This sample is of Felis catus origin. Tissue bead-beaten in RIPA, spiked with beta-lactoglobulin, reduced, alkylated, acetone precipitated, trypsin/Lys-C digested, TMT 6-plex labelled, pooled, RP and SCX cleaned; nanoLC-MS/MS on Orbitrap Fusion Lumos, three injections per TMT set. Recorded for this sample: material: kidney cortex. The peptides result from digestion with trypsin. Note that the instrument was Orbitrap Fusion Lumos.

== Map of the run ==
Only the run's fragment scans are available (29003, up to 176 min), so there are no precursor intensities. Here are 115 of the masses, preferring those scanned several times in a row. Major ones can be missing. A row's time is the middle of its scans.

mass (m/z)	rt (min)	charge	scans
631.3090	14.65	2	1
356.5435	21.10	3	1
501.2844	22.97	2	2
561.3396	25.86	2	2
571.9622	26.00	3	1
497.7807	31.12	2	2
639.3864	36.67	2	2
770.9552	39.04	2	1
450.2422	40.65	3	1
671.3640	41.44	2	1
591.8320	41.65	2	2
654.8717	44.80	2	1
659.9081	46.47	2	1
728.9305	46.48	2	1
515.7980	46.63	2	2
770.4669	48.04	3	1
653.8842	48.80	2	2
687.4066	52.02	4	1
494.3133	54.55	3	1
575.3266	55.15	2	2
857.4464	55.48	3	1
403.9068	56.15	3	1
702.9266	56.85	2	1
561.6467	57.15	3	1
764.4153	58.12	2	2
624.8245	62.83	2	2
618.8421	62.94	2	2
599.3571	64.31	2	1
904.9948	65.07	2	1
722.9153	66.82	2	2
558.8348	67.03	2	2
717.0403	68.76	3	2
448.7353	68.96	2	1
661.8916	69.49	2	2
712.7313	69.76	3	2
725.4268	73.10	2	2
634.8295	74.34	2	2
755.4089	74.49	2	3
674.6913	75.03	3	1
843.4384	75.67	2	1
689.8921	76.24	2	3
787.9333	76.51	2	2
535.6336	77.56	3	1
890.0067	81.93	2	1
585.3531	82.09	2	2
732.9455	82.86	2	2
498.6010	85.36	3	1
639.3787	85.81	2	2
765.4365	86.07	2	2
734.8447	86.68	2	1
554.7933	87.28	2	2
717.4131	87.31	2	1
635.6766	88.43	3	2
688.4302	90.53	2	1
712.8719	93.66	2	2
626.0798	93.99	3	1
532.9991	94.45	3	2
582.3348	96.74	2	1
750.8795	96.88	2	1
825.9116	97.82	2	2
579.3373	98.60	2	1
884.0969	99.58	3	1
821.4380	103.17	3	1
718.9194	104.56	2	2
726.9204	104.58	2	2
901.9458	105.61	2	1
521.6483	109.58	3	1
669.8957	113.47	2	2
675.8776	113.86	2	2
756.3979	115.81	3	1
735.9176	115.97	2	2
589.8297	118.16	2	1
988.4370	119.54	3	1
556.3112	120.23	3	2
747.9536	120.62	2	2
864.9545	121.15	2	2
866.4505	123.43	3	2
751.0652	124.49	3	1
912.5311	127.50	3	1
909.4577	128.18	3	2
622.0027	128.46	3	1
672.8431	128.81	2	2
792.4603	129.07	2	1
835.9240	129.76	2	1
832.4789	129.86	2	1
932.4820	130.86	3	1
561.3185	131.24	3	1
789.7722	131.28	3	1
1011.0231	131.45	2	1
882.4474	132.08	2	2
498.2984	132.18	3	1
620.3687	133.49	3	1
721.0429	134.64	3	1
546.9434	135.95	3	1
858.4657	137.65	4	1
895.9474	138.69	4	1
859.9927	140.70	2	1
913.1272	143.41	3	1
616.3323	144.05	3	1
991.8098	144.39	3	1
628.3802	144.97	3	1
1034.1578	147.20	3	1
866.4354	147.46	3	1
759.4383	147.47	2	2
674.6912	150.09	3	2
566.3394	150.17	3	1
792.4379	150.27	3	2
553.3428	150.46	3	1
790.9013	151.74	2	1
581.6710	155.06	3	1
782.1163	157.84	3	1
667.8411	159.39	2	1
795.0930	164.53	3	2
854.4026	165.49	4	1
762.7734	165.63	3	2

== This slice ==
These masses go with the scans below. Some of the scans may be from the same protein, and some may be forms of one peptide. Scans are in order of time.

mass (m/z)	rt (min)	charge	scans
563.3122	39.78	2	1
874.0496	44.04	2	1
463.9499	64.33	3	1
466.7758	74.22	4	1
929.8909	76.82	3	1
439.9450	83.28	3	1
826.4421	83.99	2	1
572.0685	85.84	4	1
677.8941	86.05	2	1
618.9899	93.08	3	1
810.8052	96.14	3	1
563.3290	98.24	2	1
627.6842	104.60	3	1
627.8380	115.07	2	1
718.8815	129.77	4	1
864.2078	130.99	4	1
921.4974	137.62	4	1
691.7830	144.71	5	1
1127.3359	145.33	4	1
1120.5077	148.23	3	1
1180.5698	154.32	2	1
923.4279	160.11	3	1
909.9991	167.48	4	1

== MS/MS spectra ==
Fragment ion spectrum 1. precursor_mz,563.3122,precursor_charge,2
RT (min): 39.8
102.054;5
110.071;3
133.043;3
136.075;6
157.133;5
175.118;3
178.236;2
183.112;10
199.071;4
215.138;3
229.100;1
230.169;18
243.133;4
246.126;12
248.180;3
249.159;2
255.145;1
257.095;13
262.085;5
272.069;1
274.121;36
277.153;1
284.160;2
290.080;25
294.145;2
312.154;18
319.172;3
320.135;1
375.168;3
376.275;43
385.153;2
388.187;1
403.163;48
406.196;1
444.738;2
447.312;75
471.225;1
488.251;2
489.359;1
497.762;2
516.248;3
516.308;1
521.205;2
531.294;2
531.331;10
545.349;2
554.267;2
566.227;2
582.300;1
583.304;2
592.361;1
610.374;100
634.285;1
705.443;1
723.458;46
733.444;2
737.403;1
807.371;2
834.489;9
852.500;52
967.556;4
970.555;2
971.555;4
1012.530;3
Suggested sequence: LC(cam)ELYAK(tmt) (medium, 70%); IC(cam)ELYAK(tmt) (very low, 25%)
The sequence fits with Ile and with Leu.
Protein: Amine oxidase (MAOB, A0ABI7VS46)
Interpreted peaks (top candidate): immonium E 102.054, immonium C(cam) 133.043, immonium Y 136.075, int. EL-CO 215.138, intact tag 230.169, int. EL 243.133, a2 246.126, int. LY-CO 249.159, int. C(cam)E-CO 262.085, int. C(cam)E-H2O 272.069, b2 274.121, int. LY 277.153, int. C(cam)E 290.080, a3 375.168, y1 376.275, b3-H2O 385.153, int. ELY-H2O 388.187, b3 403.163, int. ELY 406.196, y2 447.312, a4 488.251, y6-H2O²⁺ 497.762, b4 516.248, int. C(cam)ELY 566.227, y3-H2O 592.361, y3 610.374, y4-H2O 705.443, y4 723.458, y5-H2O 834.489, y5 852.500, y6 1012.530

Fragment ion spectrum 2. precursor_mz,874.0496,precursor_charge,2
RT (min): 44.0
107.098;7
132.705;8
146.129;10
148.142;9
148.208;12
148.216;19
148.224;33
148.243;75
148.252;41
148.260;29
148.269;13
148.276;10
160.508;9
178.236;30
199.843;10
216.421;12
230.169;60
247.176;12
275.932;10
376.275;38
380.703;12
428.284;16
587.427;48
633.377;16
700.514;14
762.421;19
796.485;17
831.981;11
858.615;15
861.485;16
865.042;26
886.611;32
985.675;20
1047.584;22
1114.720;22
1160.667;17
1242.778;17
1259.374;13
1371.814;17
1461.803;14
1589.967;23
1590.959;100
Suggested sequence: (tmt)-K(tmt)LSVVEQEK(tmt) (high, 99%)
Protein: phosphopyruvate hydratase (ENO1, A0ABI8AHC4)
Interpreted peaks: intact tag 230.169, y1 376.275, b1 587.427, y3 633.377, b2 700.514, y4 762.421, a4 858.615, y5 861.485, precursor-H2O²⁺ 865.042, b4 886.611, b5 985.675, y7 1047.584, b6 1114.720, y8 1160.667, b7 1242.778, b8 1371.814

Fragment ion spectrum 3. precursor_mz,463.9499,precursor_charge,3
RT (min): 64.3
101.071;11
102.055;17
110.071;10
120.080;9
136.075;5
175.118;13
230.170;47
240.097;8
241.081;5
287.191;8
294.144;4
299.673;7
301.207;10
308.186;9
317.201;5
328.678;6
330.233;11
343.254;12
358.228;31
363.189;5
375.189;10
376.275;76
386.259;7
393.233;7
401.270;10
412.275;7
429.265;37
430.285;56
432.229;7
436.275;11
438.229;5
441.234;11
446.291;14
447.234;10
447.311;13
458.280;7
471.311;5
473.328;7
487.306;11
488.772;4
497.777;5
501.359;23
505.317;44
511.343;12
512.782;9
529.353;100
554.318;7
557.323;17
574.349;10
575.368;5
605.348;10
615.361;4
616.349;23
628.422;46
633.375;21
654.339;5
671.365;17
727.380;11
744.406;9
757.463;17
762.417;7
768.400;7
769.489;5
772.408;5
Against scan 2, this peptide measures about 357.26 Da lighter. Shared peaks include scan 2's y1, y3 and y4. Shifted by that mass: scan 2's b2 to 343.254 (b1 here), b4 to 529.353 (b3 here), b5 to 628.422 (b4 here), b6 to 757.463 (b5 here).
Suggested sequence: (tmt)-LSVVEQEK(tmt) (high, 99%)
Protein: phosphopyruvate hydratase (ENO1, A0ABI8AHC4)
Interpreted peaks: immonium Q 101.071, immonium E 102.055, intact tag 230.170, y3-H2O²⁺ 308.186, b1 343.254, y1 376.275, b2-H2O 412.275, b2 430.285, y2-H2O 487.306, a3 501.359, y2 505.317, b3-H2O 511.343, b3 529.353, y3-H2O 615.361, y3-NH3 616.349, b4 628.422, y3 633.375, y4-H2O 744.406, b5 757.463, y4 762.417

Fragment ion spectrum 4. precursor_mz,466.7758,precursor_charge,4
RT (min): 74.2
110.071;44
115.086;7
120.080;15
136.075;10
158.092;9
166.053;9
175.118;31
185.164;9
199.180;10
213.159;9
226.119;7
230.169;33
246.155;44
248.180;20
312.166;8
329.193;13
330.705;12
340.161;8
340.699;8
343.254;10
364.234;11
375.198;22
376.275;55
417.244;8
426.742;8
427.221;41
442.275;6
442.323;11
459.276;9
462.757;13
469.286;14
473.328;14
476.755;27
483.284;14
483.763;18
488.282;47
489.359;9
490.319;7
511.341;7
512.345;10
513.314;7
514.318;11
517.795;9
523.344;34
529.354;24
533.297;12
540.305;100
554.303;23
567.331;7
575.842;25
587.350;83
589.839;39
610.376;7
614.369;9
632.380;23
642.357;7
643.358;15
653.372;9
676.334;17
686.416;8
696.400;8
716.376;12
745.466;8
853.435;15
Suggested sequence: (tmt)-LLHDSGLNVVVLEAR (high, 99%)
Protein: Amine oxidase (MAOB, A0ABI7VS46)
Interpreted peaks: immonium H 110.071, y1-NH3 158.092, y1 175.118, intact tag 230.169, y2 246.155, b1 343.254, y3 375.198, b6²⁺ 426.742, b7²⁺ 483.284, y4 488.282, b8²⁺ 540.305, y5 587.350, b9²⁺ 589.839, y6 686.416

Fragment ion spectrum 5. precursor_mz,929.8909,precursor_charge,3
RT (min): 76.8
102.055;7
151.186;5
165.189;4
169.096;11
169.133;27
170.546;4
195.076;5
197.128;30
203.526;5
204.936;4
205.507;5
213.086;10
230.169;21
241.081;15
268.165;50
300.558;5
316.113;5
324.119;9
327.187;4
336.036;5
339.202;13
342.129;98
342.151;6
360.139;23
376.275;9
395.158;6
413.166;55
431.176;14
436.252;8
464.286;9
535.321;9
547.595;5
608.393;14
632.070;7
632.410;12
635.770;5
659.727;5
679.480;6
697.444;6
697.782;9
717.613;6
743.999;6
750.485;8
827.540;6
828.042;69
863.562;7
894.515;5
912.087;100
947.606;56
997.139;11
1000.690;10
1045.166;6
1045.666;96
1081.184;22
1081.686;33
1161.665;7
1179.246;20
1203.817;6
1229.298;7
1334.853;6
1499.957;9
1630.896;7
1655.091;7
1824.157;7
Suggested sequence: (ac)-SETAPVAPVAPAPAEK(tmt)APVK(tmt)K(tmt) (high, 99%)
Protein: a variant or close relative of H15 domain-containing protein (H1-4, A0ABI7XXE7)
Interpreted peaks: a1 102.055, int. AP 169.096, int. PV-CO 169.133, int. PV 197.128, intact tag 230.169, b2-H2O 241.081, int. APV 268.165, int. APVA 339.202, b3-H2O 342.129, b3 360.139, y1 376.275, b4-H2O 413.166, b4 431.176, int. PVAPA 436.252, int. PVAPV 464.286, int. PVAPVA 535.321, y6²⁺ 679.480, y7²⁺ 743.999, y9²⁺ 828.042, y10²⁺ 863.562, y11²⁺ 912.087, y12²⁺ 947.606, y13²⁺ 997.139, y5 1000.690, y14²⁺ 1045.666, y15²⁺ 1081.184, y15²⁺+i 1081.686, y17²⁺ 1179.246, y9 1655.091

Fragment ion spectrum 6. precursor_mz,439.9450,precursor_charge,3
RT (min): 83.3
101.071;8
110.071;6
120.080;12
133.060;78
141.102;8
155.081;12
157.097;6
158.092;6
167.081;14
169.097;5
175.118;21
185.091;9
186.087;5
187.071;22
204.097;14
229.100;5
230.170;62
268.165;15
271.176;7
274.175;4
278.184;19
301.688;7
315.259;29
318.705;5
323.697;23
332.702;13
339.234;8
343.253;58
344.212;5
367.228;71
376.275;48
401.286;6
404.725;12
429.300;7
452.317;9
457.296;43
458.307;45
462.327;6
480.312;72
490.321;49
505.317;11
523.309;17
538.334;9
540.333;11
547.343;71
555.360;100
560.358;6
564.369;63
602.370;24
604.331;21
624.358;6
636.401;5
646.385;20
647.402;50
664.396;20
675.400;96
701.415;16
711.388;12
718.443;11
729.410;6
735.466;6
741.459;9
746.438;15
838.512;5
Suggested sequence: (tmt)-HLPSVPGLLR (high, 99%)
Protein: Amine oxidase (MAOB, A0ABI7VS46)
Interpreted peaks: immonium H 110.071, y1-NH3 158.092, y1 175.118, intact tag 230.170, int. PGL 268.165, y2-NH3 271.176, y5²⁺ 278.184, b4-H2O²⁺ 323.697, b4²⁺ 332.702, a1 339.234, b1 367.228, y3 401.286, a2 452.317, y4 458.307, b2 480.312, y5-NH3 538.334, y5 555.360, a4 636.401, b4-H2O 646.385, b4 664.396, y7 741.459, y8 838.512

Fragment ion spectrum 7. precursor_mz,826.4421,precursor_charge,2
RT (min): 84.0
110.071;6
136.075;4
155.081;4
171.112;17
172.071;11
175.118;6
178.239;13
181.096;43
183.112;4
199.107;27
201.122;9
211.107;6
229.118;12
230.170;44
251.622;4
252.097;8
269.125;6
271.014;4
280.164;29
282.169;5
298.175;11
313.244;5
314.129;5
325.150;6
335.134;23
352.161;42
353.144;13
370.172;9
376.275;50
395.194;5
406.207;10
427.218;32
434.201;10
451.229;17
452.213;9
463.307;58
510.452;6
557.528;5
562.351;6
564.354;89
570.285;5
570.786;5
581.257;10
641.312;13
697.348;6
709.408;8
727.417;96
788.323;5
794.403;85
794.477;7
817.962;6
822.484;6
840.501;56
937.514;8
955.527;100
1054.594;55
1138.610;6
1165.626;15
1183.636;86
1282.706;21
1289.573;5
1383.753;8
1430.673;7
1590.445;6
Suggested sequence: GNPTVEVDLYTSK(tmt) (high, 99%)
Protein: phosphopyruvate hydratase (ENO1, A0ABI8AHC4)
Interpreted peaks: immonium Y 136.075, int. PT-CO 171.112, b2 172.071, int. PT-H2O 181.096, int. TV-H2O 183.112, int. PT 199.107, int. TV 201.122, int. VE-H2O 211.107, int. VE 229.118, intact tag 230.170, b3-NH3 252.097, b3 269.125, int. PTV-H2O 280.164, int. PTV 298.175, b4-H2O 352.161, b4-NH3 353.144, b4 370.172, y1 376.275, int. PTVE 427.218, b5-H2O 451.229, b5-NH3 452.213, y2 463.307, y3 564.354, b6-NH3 581.257, int. PTVEVD 641.312, b7 697.348, y4-H2O 709.408, y4 727.417, y5-H2O 822.484, y5 840.501, y6-H2O 937.514, y6 955.527, y7 1054.594, y8-H2O 1165.626, y8 1183.636, y9 1282.706, y10 1383.753

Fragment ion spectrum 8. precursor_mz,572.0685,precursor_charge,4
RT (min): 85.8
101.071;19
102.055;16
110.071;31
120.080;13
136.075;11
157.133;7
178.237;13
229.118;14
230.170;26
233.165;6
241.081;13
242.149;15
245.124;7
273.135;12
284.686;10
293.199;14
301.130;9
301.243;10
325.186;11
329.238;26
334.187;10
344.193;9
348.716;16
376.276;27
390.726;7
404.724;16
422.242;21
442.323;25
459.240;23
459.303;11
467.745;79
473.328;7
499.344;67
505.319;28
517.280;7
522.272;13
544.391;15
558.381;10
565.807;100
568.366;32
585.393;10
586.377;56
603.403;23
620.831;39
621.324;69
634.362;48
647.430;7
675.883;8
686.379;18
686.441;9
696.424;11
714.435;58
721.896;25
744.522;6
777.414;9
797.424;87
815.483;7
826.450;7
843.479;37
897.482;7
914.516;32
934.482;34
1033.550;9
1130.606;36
Suggested sequence: (tmt)-VLGSQEALQPVHYEEK(tmt) (high, 99%)
Protein: Amine oxidase (MAOB, A0ABI7VS46)
Interpreted peaks: immonium Q 101.071, immonium E 102.055, immonium H 110.071, immonium Y 136.075, intact tag 230.170, int. LQ 242.149, int. HY-CO 273.135, int. HY 301.130, a1 301.243, int. QPV 325.186, b1 329.238, int. PVH 334.187, y1 376.276, b2 442.323, y5²⁺ 467.745, b3 499.344, y2 505.319, y6²⁺ 517.280, a4 558.381, y7²⁺ 565.807, b4-H2O 568.366, b4 586.377, y8-H2O²⁺ 620.831, y8-NH3²⁺ 621.324, y3 634.362, y9²⁺ 686.379, a5 686.441, b5-H2O 696.424, b5 714.435, y10²⁺ 721.896, y11-H2O²⁺ 777.414, y4 797.424, a6 815.483, b13²⁺ 826.450, b6 843.479, b7-NH3 897.482, b7 914.516, y5 934.482, y6 1033.550, y7 1130.606

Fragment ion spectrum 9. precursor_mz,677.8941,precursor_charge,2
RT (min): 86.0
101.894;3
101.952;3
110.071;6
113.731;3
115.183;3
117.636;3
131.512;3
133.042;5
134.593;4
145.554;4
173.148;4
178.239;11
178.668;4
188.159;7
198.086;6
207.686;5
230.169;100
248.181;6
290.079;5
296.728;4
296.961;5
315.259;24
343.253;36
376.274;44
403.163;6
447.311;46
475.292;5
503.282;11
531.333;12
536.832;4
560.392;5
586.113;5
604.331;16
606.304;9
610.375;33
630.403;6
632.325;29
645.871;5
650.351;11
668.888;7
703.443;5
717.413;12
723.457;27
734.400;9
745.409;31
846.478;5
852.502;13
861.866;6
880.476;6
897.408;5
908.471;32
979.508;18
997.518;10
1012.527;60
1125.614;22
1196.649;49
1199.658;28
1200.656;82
Suggested sequence: (tmt)-IC(cam)ELYAK(tmt) (low, 50%); (tmt)-LC(cam)ELYAK(tmt) (low, 50%)
The sequence fits with Ile and with Leu.
Protein: Amine oxidase (MAOB, A0ABI7VS46)
Interpreted peaks (top candidate): immonium C(cam) 133.042, intact tag 230.169, int. C(cam)E 290.079, a1 315.259, b1 343.253, y1 376.274, int. C(cam)EL 403.163, y2 447.311, a2 475.292, b2 503.282, a3 604.331, y3 610.375, b3 632.325, precursor-H2O²⁺ 668.888, a4 717.413, y4 723.457, b4 745.409, y5 852.502, a5 880.476, b5 908.471, b6 979.508, y6 1012.527

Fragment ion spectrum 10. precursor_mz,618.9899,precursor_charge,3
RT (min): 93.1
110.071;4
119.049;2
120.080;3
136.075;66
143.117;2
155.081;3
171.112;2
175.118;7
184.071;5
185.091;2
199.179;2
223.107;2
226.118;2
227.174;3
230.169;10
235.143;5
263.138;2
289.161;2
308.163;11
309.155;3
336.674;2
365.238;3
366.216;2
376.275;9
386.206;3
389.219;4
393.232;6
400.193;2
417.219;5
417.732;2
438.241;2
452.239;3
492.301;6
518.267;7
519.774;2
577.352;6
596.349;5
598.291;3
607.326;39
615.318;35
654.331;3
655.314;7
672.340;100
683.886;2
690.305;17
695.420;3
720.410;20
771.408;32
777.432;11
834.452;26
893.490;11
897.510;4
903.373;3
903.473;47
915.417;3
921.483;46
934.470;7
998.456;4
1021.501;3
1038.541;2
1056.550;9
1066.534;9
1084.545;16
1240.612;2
Suggested sequence: (tmt)-YVDLGGSYVGPTQNR (high, 99%)
Protein: Amine oxidase (MAOB, A0ABI7VS46)
Interpreted peaks: immonium Y 136.075, int. LG-CO 143.117, int. GP 155.081, int. LG 171.112, y1 175.118, intact tag 230.169, int. YV-CO 235.143, int. YV 263.138, y2 289.161, y5²⁺ 308.163, y6²⁺ 336.674, a1 365.238, y7²⁺ 386.206, b1 393.232, y3-NH3 400.193, y3 417.219, b2 492.301, y4 518.267, y5-NH3 598.291, b3 607.326, y5 615.318, y6-H2O 654.331, y6-NH3 655.314, y6 672.340, b4 720.410, y7 771.408, b5 777.432, b6 834.452, a7 893.490, b7-H2O 903.473, b7 921.483, y8 934.470, y9 1021.501, a8 1056.550, b8-H2O 1066.534, b8 1084.545

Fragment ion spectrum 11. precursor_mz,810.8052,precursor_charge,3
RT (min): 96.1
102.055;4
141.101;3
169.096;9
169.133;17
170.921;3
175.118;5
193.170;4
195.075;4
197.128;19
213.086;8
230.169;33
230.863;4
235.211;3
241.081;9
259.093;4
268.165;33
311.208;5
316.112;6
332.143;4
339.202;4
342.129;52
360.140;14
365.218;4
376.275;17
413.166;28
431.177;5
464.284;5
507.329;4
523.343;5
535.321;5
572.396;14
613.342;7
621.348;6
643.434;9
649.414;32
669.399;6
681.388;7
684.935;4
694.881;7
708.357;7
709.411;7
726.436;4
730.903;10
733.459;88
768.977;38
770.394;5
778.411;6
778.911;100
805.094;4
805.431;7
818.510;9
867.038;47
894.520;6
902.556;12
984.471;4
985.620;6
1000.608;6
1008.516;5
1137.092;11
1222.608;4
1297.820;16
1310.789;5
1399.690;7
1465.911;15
Compared with scan 5, the neutral mass is about 357.26 Da lighter. Shared peaks include scan 5's b3, b4 and y1. Shifted by that mass, divided by the ion's charge: that scan's y5 to 643.434 (y4 here), y9 to 1297.820 (y8 here), y9²⁺ to 649.414 (y8²⁺ here), y10²⁺ to 684.935 (y9²⁺ here), y11²⁺ to 733.459 (y10²⁺ here).
Suggested sequence: (ac)-SETAPVAPVAPAPAEK(tmt)APVK(tmt) (high, 99%)
Protein: a variant or close relative of H15 domain-containing protein (H1-4, A0ABI7XXE7)
Interpreted peaks: a1 102.055, int. AP-CO 141.101, int. AP 169.096, int. PV-CO 169.133, int. PV 197.128, intact tag 230.169, b2-H2O 241.081, b2 259.093, int. APV 268.165, a3 332.143, int. APVA 339.202, b3-H2O 342.129, b3 360.140, int. PVAP 365.218, y1 376.275, b4-H2O 413.166, b4 431.177, int. PVAPV 464.284, int. PVAPVA 535.321, y3 572.396, y4 643.434, y8²⁺ 649.414, y9²⁺ 684.935, int. PAEK(tmt)A 726.436, y10²⁺ 733.459, y11²⁺ 768.977, y12²⁺ 818.510, y13²⁺ 867.038, y14²⁺ 902.556, y16²⁺ 1000.608, y8 1297.820, y10 1465.911

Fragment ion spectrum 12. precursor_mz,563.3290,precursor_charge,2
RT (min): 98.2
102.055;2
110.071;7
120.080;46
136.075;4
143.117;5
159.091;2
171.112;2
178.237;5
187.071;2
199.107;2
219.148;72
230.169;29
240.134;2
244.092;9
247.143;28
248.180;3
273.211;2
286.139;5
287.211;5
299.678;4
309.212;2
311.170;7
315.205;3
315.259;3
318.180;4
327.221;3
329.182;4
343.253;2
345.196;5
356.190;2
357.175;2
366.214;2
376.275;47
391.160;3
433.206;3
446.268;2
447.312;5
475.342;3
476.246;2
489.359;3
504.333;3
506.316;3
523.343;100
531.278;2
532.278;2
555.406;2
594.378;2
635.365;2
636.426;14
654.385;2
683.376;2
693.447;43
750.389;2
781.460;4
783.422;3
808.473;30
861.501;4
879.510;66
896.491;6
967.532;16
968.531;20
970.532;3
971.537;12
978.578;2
Suggested sequence: FVADGIFK(tmt) (high, 99%)
Protein: Small ribosomal subunit protein uS3 (RPS3, A0ABI7ZXA7)
Interpreted peaks: immonium F 120.080, int. VA-CO 143.117, int. VA 171.112, int. AD 187.071, a2 219.148, intact tag 230.169, int. ADG 244.092, b2 247.143, int. VAD 286.139, b3 318.180, int. ADGI 357.175, y1 376.275, b4 433.206, y2-NH3 506.316, y2 523.343, y3 636.426, y4 693.447, y5 808.473, y6-H2O 861.501, y6 879.510, y7 978.578

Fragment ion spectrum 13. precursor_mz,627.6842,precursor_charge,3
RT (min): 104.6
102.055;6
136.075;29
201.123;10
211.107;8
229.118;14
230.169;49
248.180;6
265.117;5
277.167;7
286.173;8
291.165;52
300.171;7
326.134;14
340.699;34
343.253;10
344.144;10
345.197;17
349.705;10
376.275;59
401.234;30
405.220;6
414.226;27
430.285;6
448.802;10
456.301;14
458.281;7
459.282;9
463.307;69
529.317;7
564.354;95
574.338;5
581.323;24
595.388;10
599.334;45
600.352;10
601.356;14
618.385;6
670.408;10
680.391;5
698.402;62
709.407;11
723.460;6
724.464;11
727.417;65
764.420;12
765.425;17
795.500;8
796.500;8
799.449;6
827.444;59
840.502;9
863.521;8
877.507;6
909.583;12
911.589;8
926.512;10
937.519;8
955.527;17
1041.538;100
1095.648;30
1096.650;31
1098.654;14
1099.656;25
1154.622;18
Compared with scan 7, this peptide measures about 229.16 Da heavier. The peaks in common include scan 7's y1, y2, y3, y4, y5 and y6. Shifted by that mass: scan 7's b2 to 401.234, b4 to 599.334, b7 to 926.512.
Suggested sequence: (tmt)-GNPTVEVDLYTSK(tmt) (high, 99%)
Protein: phosphopyruvate hydratase (ENO1, A0ABI8AHC4)
Interpreted peaks: immonium E 102.055, immonium Y 136.075, int. TV 201.123, int. VE-H2O 211.107, int. VE 229.118, intact tag 230.169, int. YT 265.117, int. EVD-H2O 326.134, int. EVD 344.144, y1 376.275, b2 401.234, y2 463.307, y3 564.354, b4-H2O 581.323, b4 599.334, a5 670.408, b5-H2O 680.391, b5 698.402, y4-H2O 709.407, y4 727.417, a6 799.449, b6 827.444, y5 840.502, b7 926.512, y6-H2O 937.519, y6 955.527, b8 1041.538, b9 1154.622

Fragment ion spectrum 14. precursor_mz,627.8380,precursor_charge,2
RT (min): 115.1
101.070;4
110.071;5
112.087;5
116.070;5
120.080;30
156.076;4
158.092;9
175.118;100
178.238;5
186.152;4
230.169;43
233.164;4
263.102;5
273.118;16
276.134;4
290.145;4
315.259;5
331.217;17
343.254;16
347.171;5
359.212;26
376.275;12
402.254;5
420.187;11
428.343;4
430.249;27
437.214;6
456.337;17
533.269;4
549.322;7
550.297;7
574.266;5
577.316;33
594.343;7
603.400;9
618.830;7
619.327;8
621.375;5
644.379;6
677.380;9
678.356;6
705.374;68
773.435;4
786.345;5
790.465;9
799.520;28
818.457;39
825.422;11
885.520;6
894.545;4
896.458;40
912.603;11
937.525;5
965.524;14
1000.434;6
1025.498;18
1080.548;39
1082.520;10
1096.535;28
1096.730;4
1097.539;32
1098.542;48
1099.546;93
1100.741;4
Suggested sequence: (tmt)-EAFQLFDR (high, 99%)
Protein: EF-hand domain-containing protein (MYL6B, A0ABI7ZTH9)
Interpreted peaks: immonium Q 101.070, immonium R-NH3 112.087, immonium F 120.080, y1-NH3 158.092, y1 175.118, intact tag 230.169, int. FD 263.102, y2-NH3 273.118, int. FQ 276.134, y2 290.145, a1 331.217, int. AFQ 347.171, b1 359.212, a2 402.254, y3-NH3 420.187, b2 430.249, y3 437.214, y4-NH3 533.269, a3 549.322, y4 550.297, b3 577.316, precursor-H2O²⁺ 618.830, precursor-NH3²⁺ 619.327, a4 677.380, y5 678.356, b4 705.374, a5 790.465, b5 818.457, y6 825.422, y7 896.458, a6 937.525, b6 965.524, b7 1080.548

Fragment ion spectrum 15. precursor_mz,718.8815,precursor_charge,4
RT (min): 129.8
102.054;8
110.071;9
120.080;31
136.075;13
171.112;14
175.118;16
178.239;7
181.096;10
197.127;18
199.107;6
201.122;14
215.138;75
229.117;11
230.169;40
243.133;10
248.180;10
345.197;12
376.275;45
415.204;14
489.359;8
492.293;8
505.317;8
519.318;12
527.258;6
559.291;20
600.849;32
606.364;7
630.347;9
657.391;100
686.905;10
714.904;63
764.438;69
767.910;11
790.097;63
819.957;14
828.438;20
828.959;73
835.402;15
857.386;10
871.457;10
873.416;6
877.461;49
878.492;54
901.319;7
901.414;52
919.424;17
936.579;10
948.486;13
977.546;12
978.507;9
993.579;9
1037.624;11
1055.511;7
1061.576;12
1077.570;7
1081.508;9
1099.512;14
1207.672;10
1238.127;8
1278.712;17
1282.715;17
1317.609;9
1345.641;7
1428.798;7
Suggested sequence: EIFDSRGNPTVEVDLYTSK(tmt)GLFR (high, 99%)
Protein: phosphopyruvate hydratase (ENO1, A0ABI8AHC4)
Interpreted peaks: a1 102.054, immonium F 120.080, immonium Y 136.075, int. GL 171.112, y1 175.118, int. PT-H2O 181.096, int. PT 199.107, int. TV 201.122, a2 215.138, int. VE 229.117, intact tag 230.169, b2 243.133, int. SRGN 415.204, y4 492.293, y7²⁺ 519.318, y8²⁺ 600.849, y9²⁺ 657.391, y10²⁺ 714.904, y11²⁺ 764.438, y19³⁺ 790.097, y12-H2O²⁺ 819.957, y20³⁺ 828.438, y12²⁺ 828.959, y21³⁺ 877.461, y13²⁺ 878.492, b8-H2O 901.414, b8 919.424, y6 936.579, y15²⁺ 977.546, y7 1037.624, b10-H2O 1099.512, b12 1345.641, y10 1428.798

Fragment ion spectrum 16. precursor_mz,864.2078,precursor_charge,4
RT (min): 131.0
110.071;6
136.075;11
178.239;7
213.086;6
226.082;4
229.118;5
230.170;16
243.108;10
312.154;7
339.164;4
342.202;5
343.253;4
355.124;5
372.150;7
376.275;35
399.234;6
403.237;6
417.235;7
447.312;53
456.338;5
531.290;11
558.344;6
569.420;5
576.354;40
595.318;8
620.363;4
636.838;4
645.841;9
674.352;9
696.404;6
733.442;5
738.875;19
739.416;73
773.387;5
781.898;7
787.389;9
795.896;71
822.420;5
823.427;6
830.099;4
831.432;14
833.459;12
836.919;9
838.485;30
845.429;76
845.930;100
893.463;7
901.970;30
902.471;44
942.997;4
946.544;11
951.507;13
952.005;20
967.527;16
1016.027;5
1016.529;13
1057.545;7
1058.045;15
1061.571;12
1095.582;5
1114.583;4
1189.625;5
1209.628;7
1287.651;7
Suggested sequence: LERPVTHIDQTGENVLVETLNQEVYEAK(tmt) (high, 99%)
Protein: Amine oxidase (MAOB, A0ABI7VS46)
Interpreted peaks: immonium H 110.071, immonium Y 136.075, int. ID 229.118, intact tag 230.170, int. NQ 243.108, int. LVE 342.202, int. NQE 372.150, y1 376.275, b3 399.234, b7²⁺ 417.235, y2 447.312, b9²⁺ 531.290, y3-H2O 558.344, y3 576.354, b10²⁺ 595.318, b11-H2O²⁺ 636.838, b11²⁺ 645.841, b12²⁺ 674.352, b6 696.404, b13²⁺ 738.875, y4 739.416, b14-NH3²⁺ 787.389, b14²⁺ 795.896, b7 833.459, b15-NH3²⁺ 836.919, y5 838.485, b15²⁺ 845.429, b15²⁺+i 845.930, b16-NH3²⁺ 893.463, b16²⁺ 901.970, b16²⁺+i 902.471, b17-NH3²⁺ 942.997, b8 946.544, b17²⁺ 951.507, b17²⁺+i 952.005, y6 967.527, b18²⁺ 1016.027, b19-H2O²⁺ 1057.545, b19-NH3²⁺ 1058.045, b9 1061.571, y7 1095.582, b20-NH3²⁺ 1114.583, b10 1189.625, y8 1209.628

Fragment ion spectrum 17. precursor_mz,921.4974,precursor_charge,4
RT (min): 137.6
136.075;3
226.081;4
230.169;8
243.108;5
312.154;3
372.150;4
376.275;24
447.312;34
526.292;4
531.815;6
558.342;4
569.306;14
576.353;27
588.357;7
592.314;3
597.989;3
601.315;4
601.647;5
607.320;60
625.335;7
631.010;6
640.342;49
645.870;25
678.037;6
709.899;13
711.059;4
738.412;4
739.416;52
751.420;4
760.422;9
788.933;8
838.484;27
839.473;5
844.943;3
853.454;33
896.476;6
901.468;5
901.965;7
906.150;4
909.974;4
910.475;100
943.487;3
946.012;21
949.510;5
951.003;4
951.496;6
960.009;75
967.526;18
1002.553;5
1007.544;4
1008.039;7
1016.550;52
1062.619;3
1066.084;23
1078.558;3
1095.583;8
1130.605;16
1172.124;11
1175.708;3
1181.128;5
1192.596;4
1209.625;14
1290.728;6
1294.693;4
Relative to scan 16, this peptide measures about 229.16 Da heavier. Recurring here: that scan's y1, y2, y3, y4, y5, y6, y7 and y8. Moved by the same mass, divided by the ion's charge: that scan's b7 to 1062.619, b7²⁺ to 531.815, b8 to 1175.708, b9 to 1290.728, b9²⁺ to 645.870.
Suggested sequence: (tmt)-LERPVTHIDQTGENVLVETLNQEVYEAK(tmt) (high, 99%)
Protein: Amine oxidase (MAOB, A0ABI7VS46)
Interpreted peaks: immonium Y 136.075, intact tag 230.169, int. NQ 243.108, int. NQE 372.150, y1 376.275, y2 447.312, b12³⁺ 526.292, b7²⁺ 531.815, y3-H2O 558.342, b13³⁺ 569.306, y3 576.353, b8²⁺ 588.357, b14³⁺ 607.320, b15³⁺ 640.342, b9²⁺ 645.870, b16³⁺ 678.037, b10²⁺ 709.899, b17³⁺ 711.059, y4 739.416, b11-H2O²⁺ 751.420, b11²⁺ 760.422, b12²⁺ 788.933, y5 838.484, b13-NH3²⁺ 844.943, b13²⁺ 853.454, b14-H2O²⁺ 901.468, b14-NH3²⁺ 901.965, b22³⁺ 906.150, b14²⁺ 910.475, y6-H2O 949.510, b15-H2O²⁺ 951.003, b15-NH3²⁺ 951.496, b15²⁺ 960.009, y6 967.526, b16-H2O²⁺ 1007.544, b16-NH3²⁺ 1008.039, b16²⁺ 1016.550, b7 1062.619, b17²⁺ 1066.084, y7-NH3 1078.558, y7 1095.583, b18²⁺ 1130.605, b19-H2O²⁺ 1172.124, b8 1175.708, b19²⁺ 1181.128, y8-NH3 1192.596, y8 1209.625, b9 1290.728, b21²⁺ 1294.693

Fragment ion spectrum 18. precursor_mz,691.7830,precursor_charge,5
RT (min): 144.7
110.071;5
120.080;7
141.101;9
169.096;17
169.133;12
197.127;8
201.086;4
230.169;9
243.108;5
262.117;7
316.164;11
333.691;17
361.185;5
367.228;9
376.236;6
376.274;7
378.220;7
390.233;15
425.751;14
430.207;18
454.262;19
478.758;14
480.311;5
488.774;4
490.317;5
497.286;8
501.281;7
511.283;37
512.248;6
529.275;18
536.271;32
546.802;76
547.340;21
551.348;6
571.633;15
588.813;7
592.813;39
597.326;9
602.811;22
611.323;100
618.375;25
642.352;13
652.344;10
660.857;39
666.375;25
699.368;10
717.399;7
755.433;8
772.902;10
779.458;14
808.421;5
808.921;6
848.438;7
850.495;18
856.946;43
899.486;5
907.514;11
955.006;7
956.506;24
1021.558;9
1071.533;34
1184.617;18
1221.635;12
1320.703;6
Suggested sequence: (tmt)-HIADLAGNAEVILPVPAFNVIN(deam)GGSHAGNK(tmt) (high, 99%)
Protein: phosphopyruvate hydratase (ENO1, A0ABI8AHC4)
Interpreted peaks: immonium H 110.071, immonium F 120.080, int. PA-CO 141.101, int. PA 169.096, int. PV-CO 169.133, int. PV 197.127, int. AE 201.086, intact tag 230.169, int. AGN 243.108, int. FN 262.117, int. PAF 316.164, b4²⁺ 333.691, int. FNV 361.185, b1 367.228, y1 376.274, y5²⁺ 378.220, b5²⁺ 390.233, b6²⁺ 425.751, int. PAFN 430.207, b7²⁺ 454.262, y8²⁺ 478.758, b2 480.311, y2 490.317, b8²⁺ 511.283, int. PAFNV 529.275, y9²⁺ 536.271, b9²⁺ 546.802, y3 547.340, b3 551.348, y15³⁺ 571.633, y10²⁺ 592.813, b10-NH3²⁺ 602.811, b10²⁺ 611.323, y4 618.375, y11²⁺ 642.352, b11-NH3²⁺ 652.344, b11²⁺ 660.857, b4 666.375, y12²⁺ 699.368, b12²⁺ 717.399, y5 755.433, y13²⁺ 772.902, b5 779.458, y14²⁺ 808.421, y14²⁺+i 808.921, y15-NH3²⁺ 848.438, b6 850.495, y15²⁺ 856.946, y7 899.486, b7 907.514, y17²⁺ 955.006, y8 956.506, b8 1021.558, y9 1071.533, y10 1184.617, b10 1221.635, b11 1320.703

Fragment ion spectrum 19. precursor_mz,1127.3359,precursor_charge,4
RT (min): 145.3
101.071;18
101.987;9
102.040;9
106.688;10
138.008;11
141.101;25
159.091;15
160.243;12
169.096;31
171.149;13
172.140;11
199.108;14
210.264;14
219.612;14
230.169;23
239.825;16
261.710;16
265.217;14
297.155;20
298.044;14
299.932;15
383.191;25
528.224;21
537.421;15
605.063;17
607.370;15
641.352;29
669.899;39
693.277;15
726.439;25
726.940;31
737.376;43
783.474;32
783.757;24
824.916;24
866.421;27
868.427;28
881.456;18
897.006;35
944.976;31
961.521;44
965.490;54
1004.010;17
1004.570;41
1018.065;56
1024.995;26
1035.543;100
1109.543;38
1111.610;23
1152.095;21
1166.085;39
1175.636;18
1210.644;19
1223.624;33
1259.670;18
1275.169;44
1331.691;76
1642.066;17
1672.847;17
Suggested sequence: (tmt)-EILHAMGK(tmt)IPEDEIWQAEPESVDVPAQPTTATFLER (fairly high, 90%)
Protein: Amine oxidase (MAOB, A0ABI7VS46)
Interpreted peaks: immonium Q 101.071, immonium W 159.091, intact tag 230.169, int. PAQ 297.155, int. DVPA 383.191, int. PESVD 528.224, b13³⁺ 641.352, b8²⁺ 669.899, b9²⁺ 726.439, b9²⁺+i 726.940, b16³⁺ 783.757, b12²⁺ 897.006, b13²⁺ 961.521, b14²⁺ 1018.065, y9 1035.543, b17²⁺ 1210.644, b18²⁺ 1275.169, y12 1331.691

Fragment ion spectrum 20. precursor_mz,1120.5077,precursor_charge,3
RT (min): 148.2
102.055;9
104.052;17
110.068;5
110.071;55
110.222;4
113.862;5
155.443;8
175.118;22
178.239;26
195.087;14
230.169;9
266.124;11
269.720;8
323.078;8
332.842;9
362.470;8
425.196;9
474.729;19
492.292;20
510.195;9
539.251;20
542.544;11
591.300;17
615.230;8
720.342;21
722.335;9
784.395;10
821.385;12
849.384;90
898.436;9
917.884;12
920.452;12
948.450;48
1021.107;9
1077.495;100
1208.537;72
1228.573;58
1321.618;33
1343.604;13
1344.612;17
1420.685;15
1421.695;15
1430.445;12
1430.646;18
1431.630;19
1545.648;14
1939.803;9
Suggested sequence: (tmt)-MTEEEVEMLVAGHEDSN(deam)GC(cam)INYEAFVR (high, 99%)
Protein: a variant or close relative of EF-hand domain-containing protein (MYL6B, A0ABI7ZTH9)
Interpreted peaks: immonium E 102.055, immonium M 104.052, immonium H 110.071, y1 175.118, int. GH 195.087, intact tag 230.169, int. AGH 266.124, y4 492.292, b3 591.300, b4 720.342, y6 784.395, a5 821.385, b5 849.384, y7 898.436, a6 920.452, b6 948.450, b7 1077.495, b8 1208.537, y10 1228.573, b9 1321.618, y11 1343.604, y11+i 1344.612, b10 1420.685, b10+i 1421.695, y12 1430.646, y13 1545.648, y17 1939.803

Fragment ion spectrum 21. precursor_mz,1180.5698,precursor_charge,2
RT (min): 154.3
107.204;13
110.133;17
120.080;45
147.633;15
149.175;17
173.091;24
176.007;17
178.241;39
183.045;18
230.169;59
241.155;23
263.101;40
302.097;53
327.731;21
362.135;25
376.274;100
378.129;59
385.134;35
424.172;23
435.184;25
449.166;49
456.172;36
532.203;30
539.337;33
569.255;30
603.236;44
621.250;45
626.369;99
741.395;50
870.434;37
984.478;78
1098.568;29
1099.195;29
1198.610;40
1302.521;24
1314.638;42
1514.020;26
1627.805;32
Suggested sequence: TAFDDAIAELDTLNEDSYK(tmt) (high, 99%)
Protein: 14-3-3 domain-containing protein (YWHAG, A0ABI7WEA2)
Interpreted peaks: immonium F 120.080, b2 173.091, intact tag 230.169, int. FD 263.101, int. DDA 302.097, y1 376.274, int. FDD 378.129, b4 435.184, int. AFDD 449.166, b5-H2O 532.203, y2 539.337, b6-H2O 603.236, b6 621.250, y3 626.369, y4 741.395, y5 870.434, y6 984.478, y8 1198.610

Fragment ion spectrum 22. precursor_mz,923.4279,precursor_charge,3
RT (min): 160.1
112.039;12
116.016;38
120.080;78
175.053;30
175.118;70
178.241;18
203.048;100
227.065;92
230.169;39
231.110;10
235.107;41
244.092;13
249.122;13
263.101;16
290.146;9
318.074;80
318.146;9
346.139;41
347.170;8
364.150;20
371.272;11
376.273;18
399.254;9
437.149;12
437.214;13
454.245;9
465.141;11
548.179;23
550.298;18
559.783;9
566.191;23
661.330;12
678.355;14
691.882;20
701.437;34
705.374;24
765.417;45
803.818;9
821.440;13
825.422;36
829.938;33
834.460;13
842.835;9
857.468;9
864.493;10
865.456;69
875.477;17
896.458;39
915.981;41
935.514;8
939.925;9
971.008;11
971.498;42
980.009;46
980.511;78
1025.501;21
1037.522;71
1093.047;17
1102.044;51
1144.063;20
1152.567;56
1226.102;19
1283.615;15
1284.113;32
Compared with scan 14, this peptide measures about 1513.60 Da heavier. The peaks in common include that scan's y1, y2, y3, y4, y5, y6 and y7.
Suggested sequence: (ac)-C(cam)DFTEDQTAEFK(tmt)EAFQLFDR (high, 99%)
Protein: EF-hand domain-containing protein (MYL6B, A0ABI7ZTH9)
Interpreted peaks: immonium F 120.080, a1 175.053, y1 175.118, b1 203.048, intact tag 230.169, int. FT-H2O 231.110, int. DF-CO 235.107, int. DQ 244.092, int. FT 249.122, int. DF 263.101, y2 290.146, b2 318.074, int. DFT-H2O 346.139, int. AFQ 347.170, int. DFT 364.150, a3 437.149, y3 437.214, b3 465.141, b4-H2O 548.179, y4 550.298, b4 566.191, y5-NH3 661.330, y5 678.355, y9²⁺ 691.882, y10²⁺ 765.417, y6 825.422, y11²⁺ 829.938, y12²⁺ 865.456, y7 896.458, y13²⁺ 915.981, y14-H2O²⁺ 971.008, y14-NH3²⁺ 971.498, y14²⁺ 980.009, y14²⁺+i 980.511, y8 1025.501, y15²⁺ 1037.522, y16-H2O²⁺ 1093.047, y16²⁺ 1102.044, y17-NH3²⁺ 1144.063, y17²⁺ 1152.567, y18²⁺ 1226.102, y19²⁺ 1283.615, y19²⁺+i 1284.113

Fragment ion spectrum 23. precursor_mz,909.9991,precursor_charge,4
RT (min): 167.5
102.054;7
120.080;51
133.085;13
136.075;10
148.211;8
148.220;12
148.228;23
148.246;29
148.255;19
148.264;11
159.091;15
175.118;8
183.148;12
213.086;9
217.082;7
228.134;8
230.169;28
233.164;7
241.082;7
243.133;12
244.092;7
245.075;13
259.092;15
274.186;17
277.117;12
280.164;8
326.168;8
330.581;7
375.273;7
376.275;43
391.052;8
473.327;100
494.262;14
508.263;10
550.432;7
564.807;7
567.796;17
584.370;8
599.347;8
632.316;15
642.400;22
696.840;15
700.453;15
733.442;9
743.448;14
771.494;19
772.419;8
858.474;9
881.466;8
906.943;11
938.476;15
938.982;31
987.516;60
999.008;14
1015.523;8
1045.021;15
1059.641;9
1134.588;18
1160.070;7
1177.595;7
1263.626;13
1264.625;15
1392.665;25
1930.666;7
Suggested sequence: (tmt)-IEGLTDEFEELEFLSTINVGLTSVANLPK(tmt) (fairly high, 90%)
Protein: Acidic leucine-rich nuclear phosphoprotein 32 family member (ANP32A, A0ABI7Z2A4)
Interpreted peaks: immonium E 102.054, immonium F 120.080, intact tag 230.169, y1 376.275, y2 473.327, b4 642.400, y4 700.453, b5 743.448, y5 771.494, b6 858.474, b7 987.516, b8 1134.588, b9 1263.626, b9+i 1264.625, b10 1392.665

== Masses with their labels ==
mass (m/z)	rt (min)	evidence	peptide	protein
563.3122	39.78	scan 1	LC(cam)ELYAK(tmt) (I or L uncertain)	MAOB
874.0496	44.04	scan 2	(tmt)-K(tmt)LSVVEQEK(tmt)	ENO1
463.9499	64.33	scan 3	(tmt)-LSVVEQEK(tmt)	ENO1
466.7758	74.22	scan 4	(tmt)-LLHDSGLNVVVLEAR	MAOB
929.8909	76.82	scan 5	(ac)-SETAPVAPVAPAPAEK(tmt)APVK(tmt)K(tmt)	a variant or close relative of H1-4
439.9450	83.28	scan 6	(tmt)-HLPSVPGLLR	MAOB
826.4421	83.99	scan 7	GNPTVEVDLYTSK(tmt)	ENO1
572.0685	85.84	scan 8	(tmt)-VLGSQEALQPVHYEEK(tmt)	MAOB
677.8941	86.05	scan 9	(tmt)-IC(cam)ELYAK(tmt) (I or L uncertain)	MAOB
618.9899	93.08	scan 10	(tmt)-YVDLGGSYVGPTQNR	MAOB
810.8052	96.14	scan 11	(ac)-SETAPVAPVAPAPAEK(tmt)APVK(tmt)	a variant or close relative of H1-4
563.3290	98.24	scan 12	FVADGIFK(tmt)	RPS3
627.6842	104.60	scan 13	(tmt)-GNPTVEVDLYTSK(tmt)	ENO1
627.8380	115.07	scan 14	(tmt)-EAFQLFDR	MYL6B
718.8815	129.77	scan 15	EIFDSRGNPTVEVDLYTSK(tmt)GLFR	ENO1
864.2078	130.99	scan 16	LERPVTHIDQTGENVLVETLNQEVYEAK(tmt)	MAOB
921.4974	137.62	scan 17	(tmt)-LERPVTHIDQTGENVLVETLNQEVYEAK(tmt)	MAOB
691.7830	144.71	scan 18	(tmt)-HIADLAGNAEVILPVPAFNVIN(deam)GGSHAGNK(tmt)	ENO1
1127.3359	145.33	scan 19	(tmt)-EILHAMGK(tmt)IPEDEIWQAEPESVDVPAQPTTATFLER	MAOB
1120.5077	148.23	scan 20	(tmt)-MTEEEVEMLVAGHEDSN(deam)GC(cam)INYEAFVR	a variant or close relative of MYL6B
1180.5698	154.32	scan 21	TAFDDAIAELDTLNEDSYK(tmt)	YWHAG
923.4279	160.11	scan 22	(ac)-C(cam)DFTEDQTAEFK(tmt)EAFQLFDR	MYL6B
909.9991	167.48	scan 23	(tmt)-IEGLTDEFEELEFLSTINVGLTSVANLPK(tmt)	ANP32A

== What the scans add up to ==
- Scans 1, 4, 6, 8, 9, 10, 16, 17 and 19: 8 peptides of Amine oxidase (MAOB, A0ABI7VS46). These scans cover residues 24-38, 55-69, 233-260, 366-388 and 451-496 of its 522 residues.
- Scans 2, 3, 7, 13, 15 and 18: 5 peptides of phosphopyruvate hydratase (ENO1, A0ABI8AHC4). These scans cover residues 10-32, 81-89 and 133-162 of its 438 residues.
- Scans 5 and 11: 2 peptides of H15 domain-containing protein (H1-4, A0ABI7XXE7) or of its close relatives.
- Scans 14, 20 and 22: 3 peptides of EF-hand domain-containing protein (MYL6B, A0ABI7ZTH9) or of its close relatives.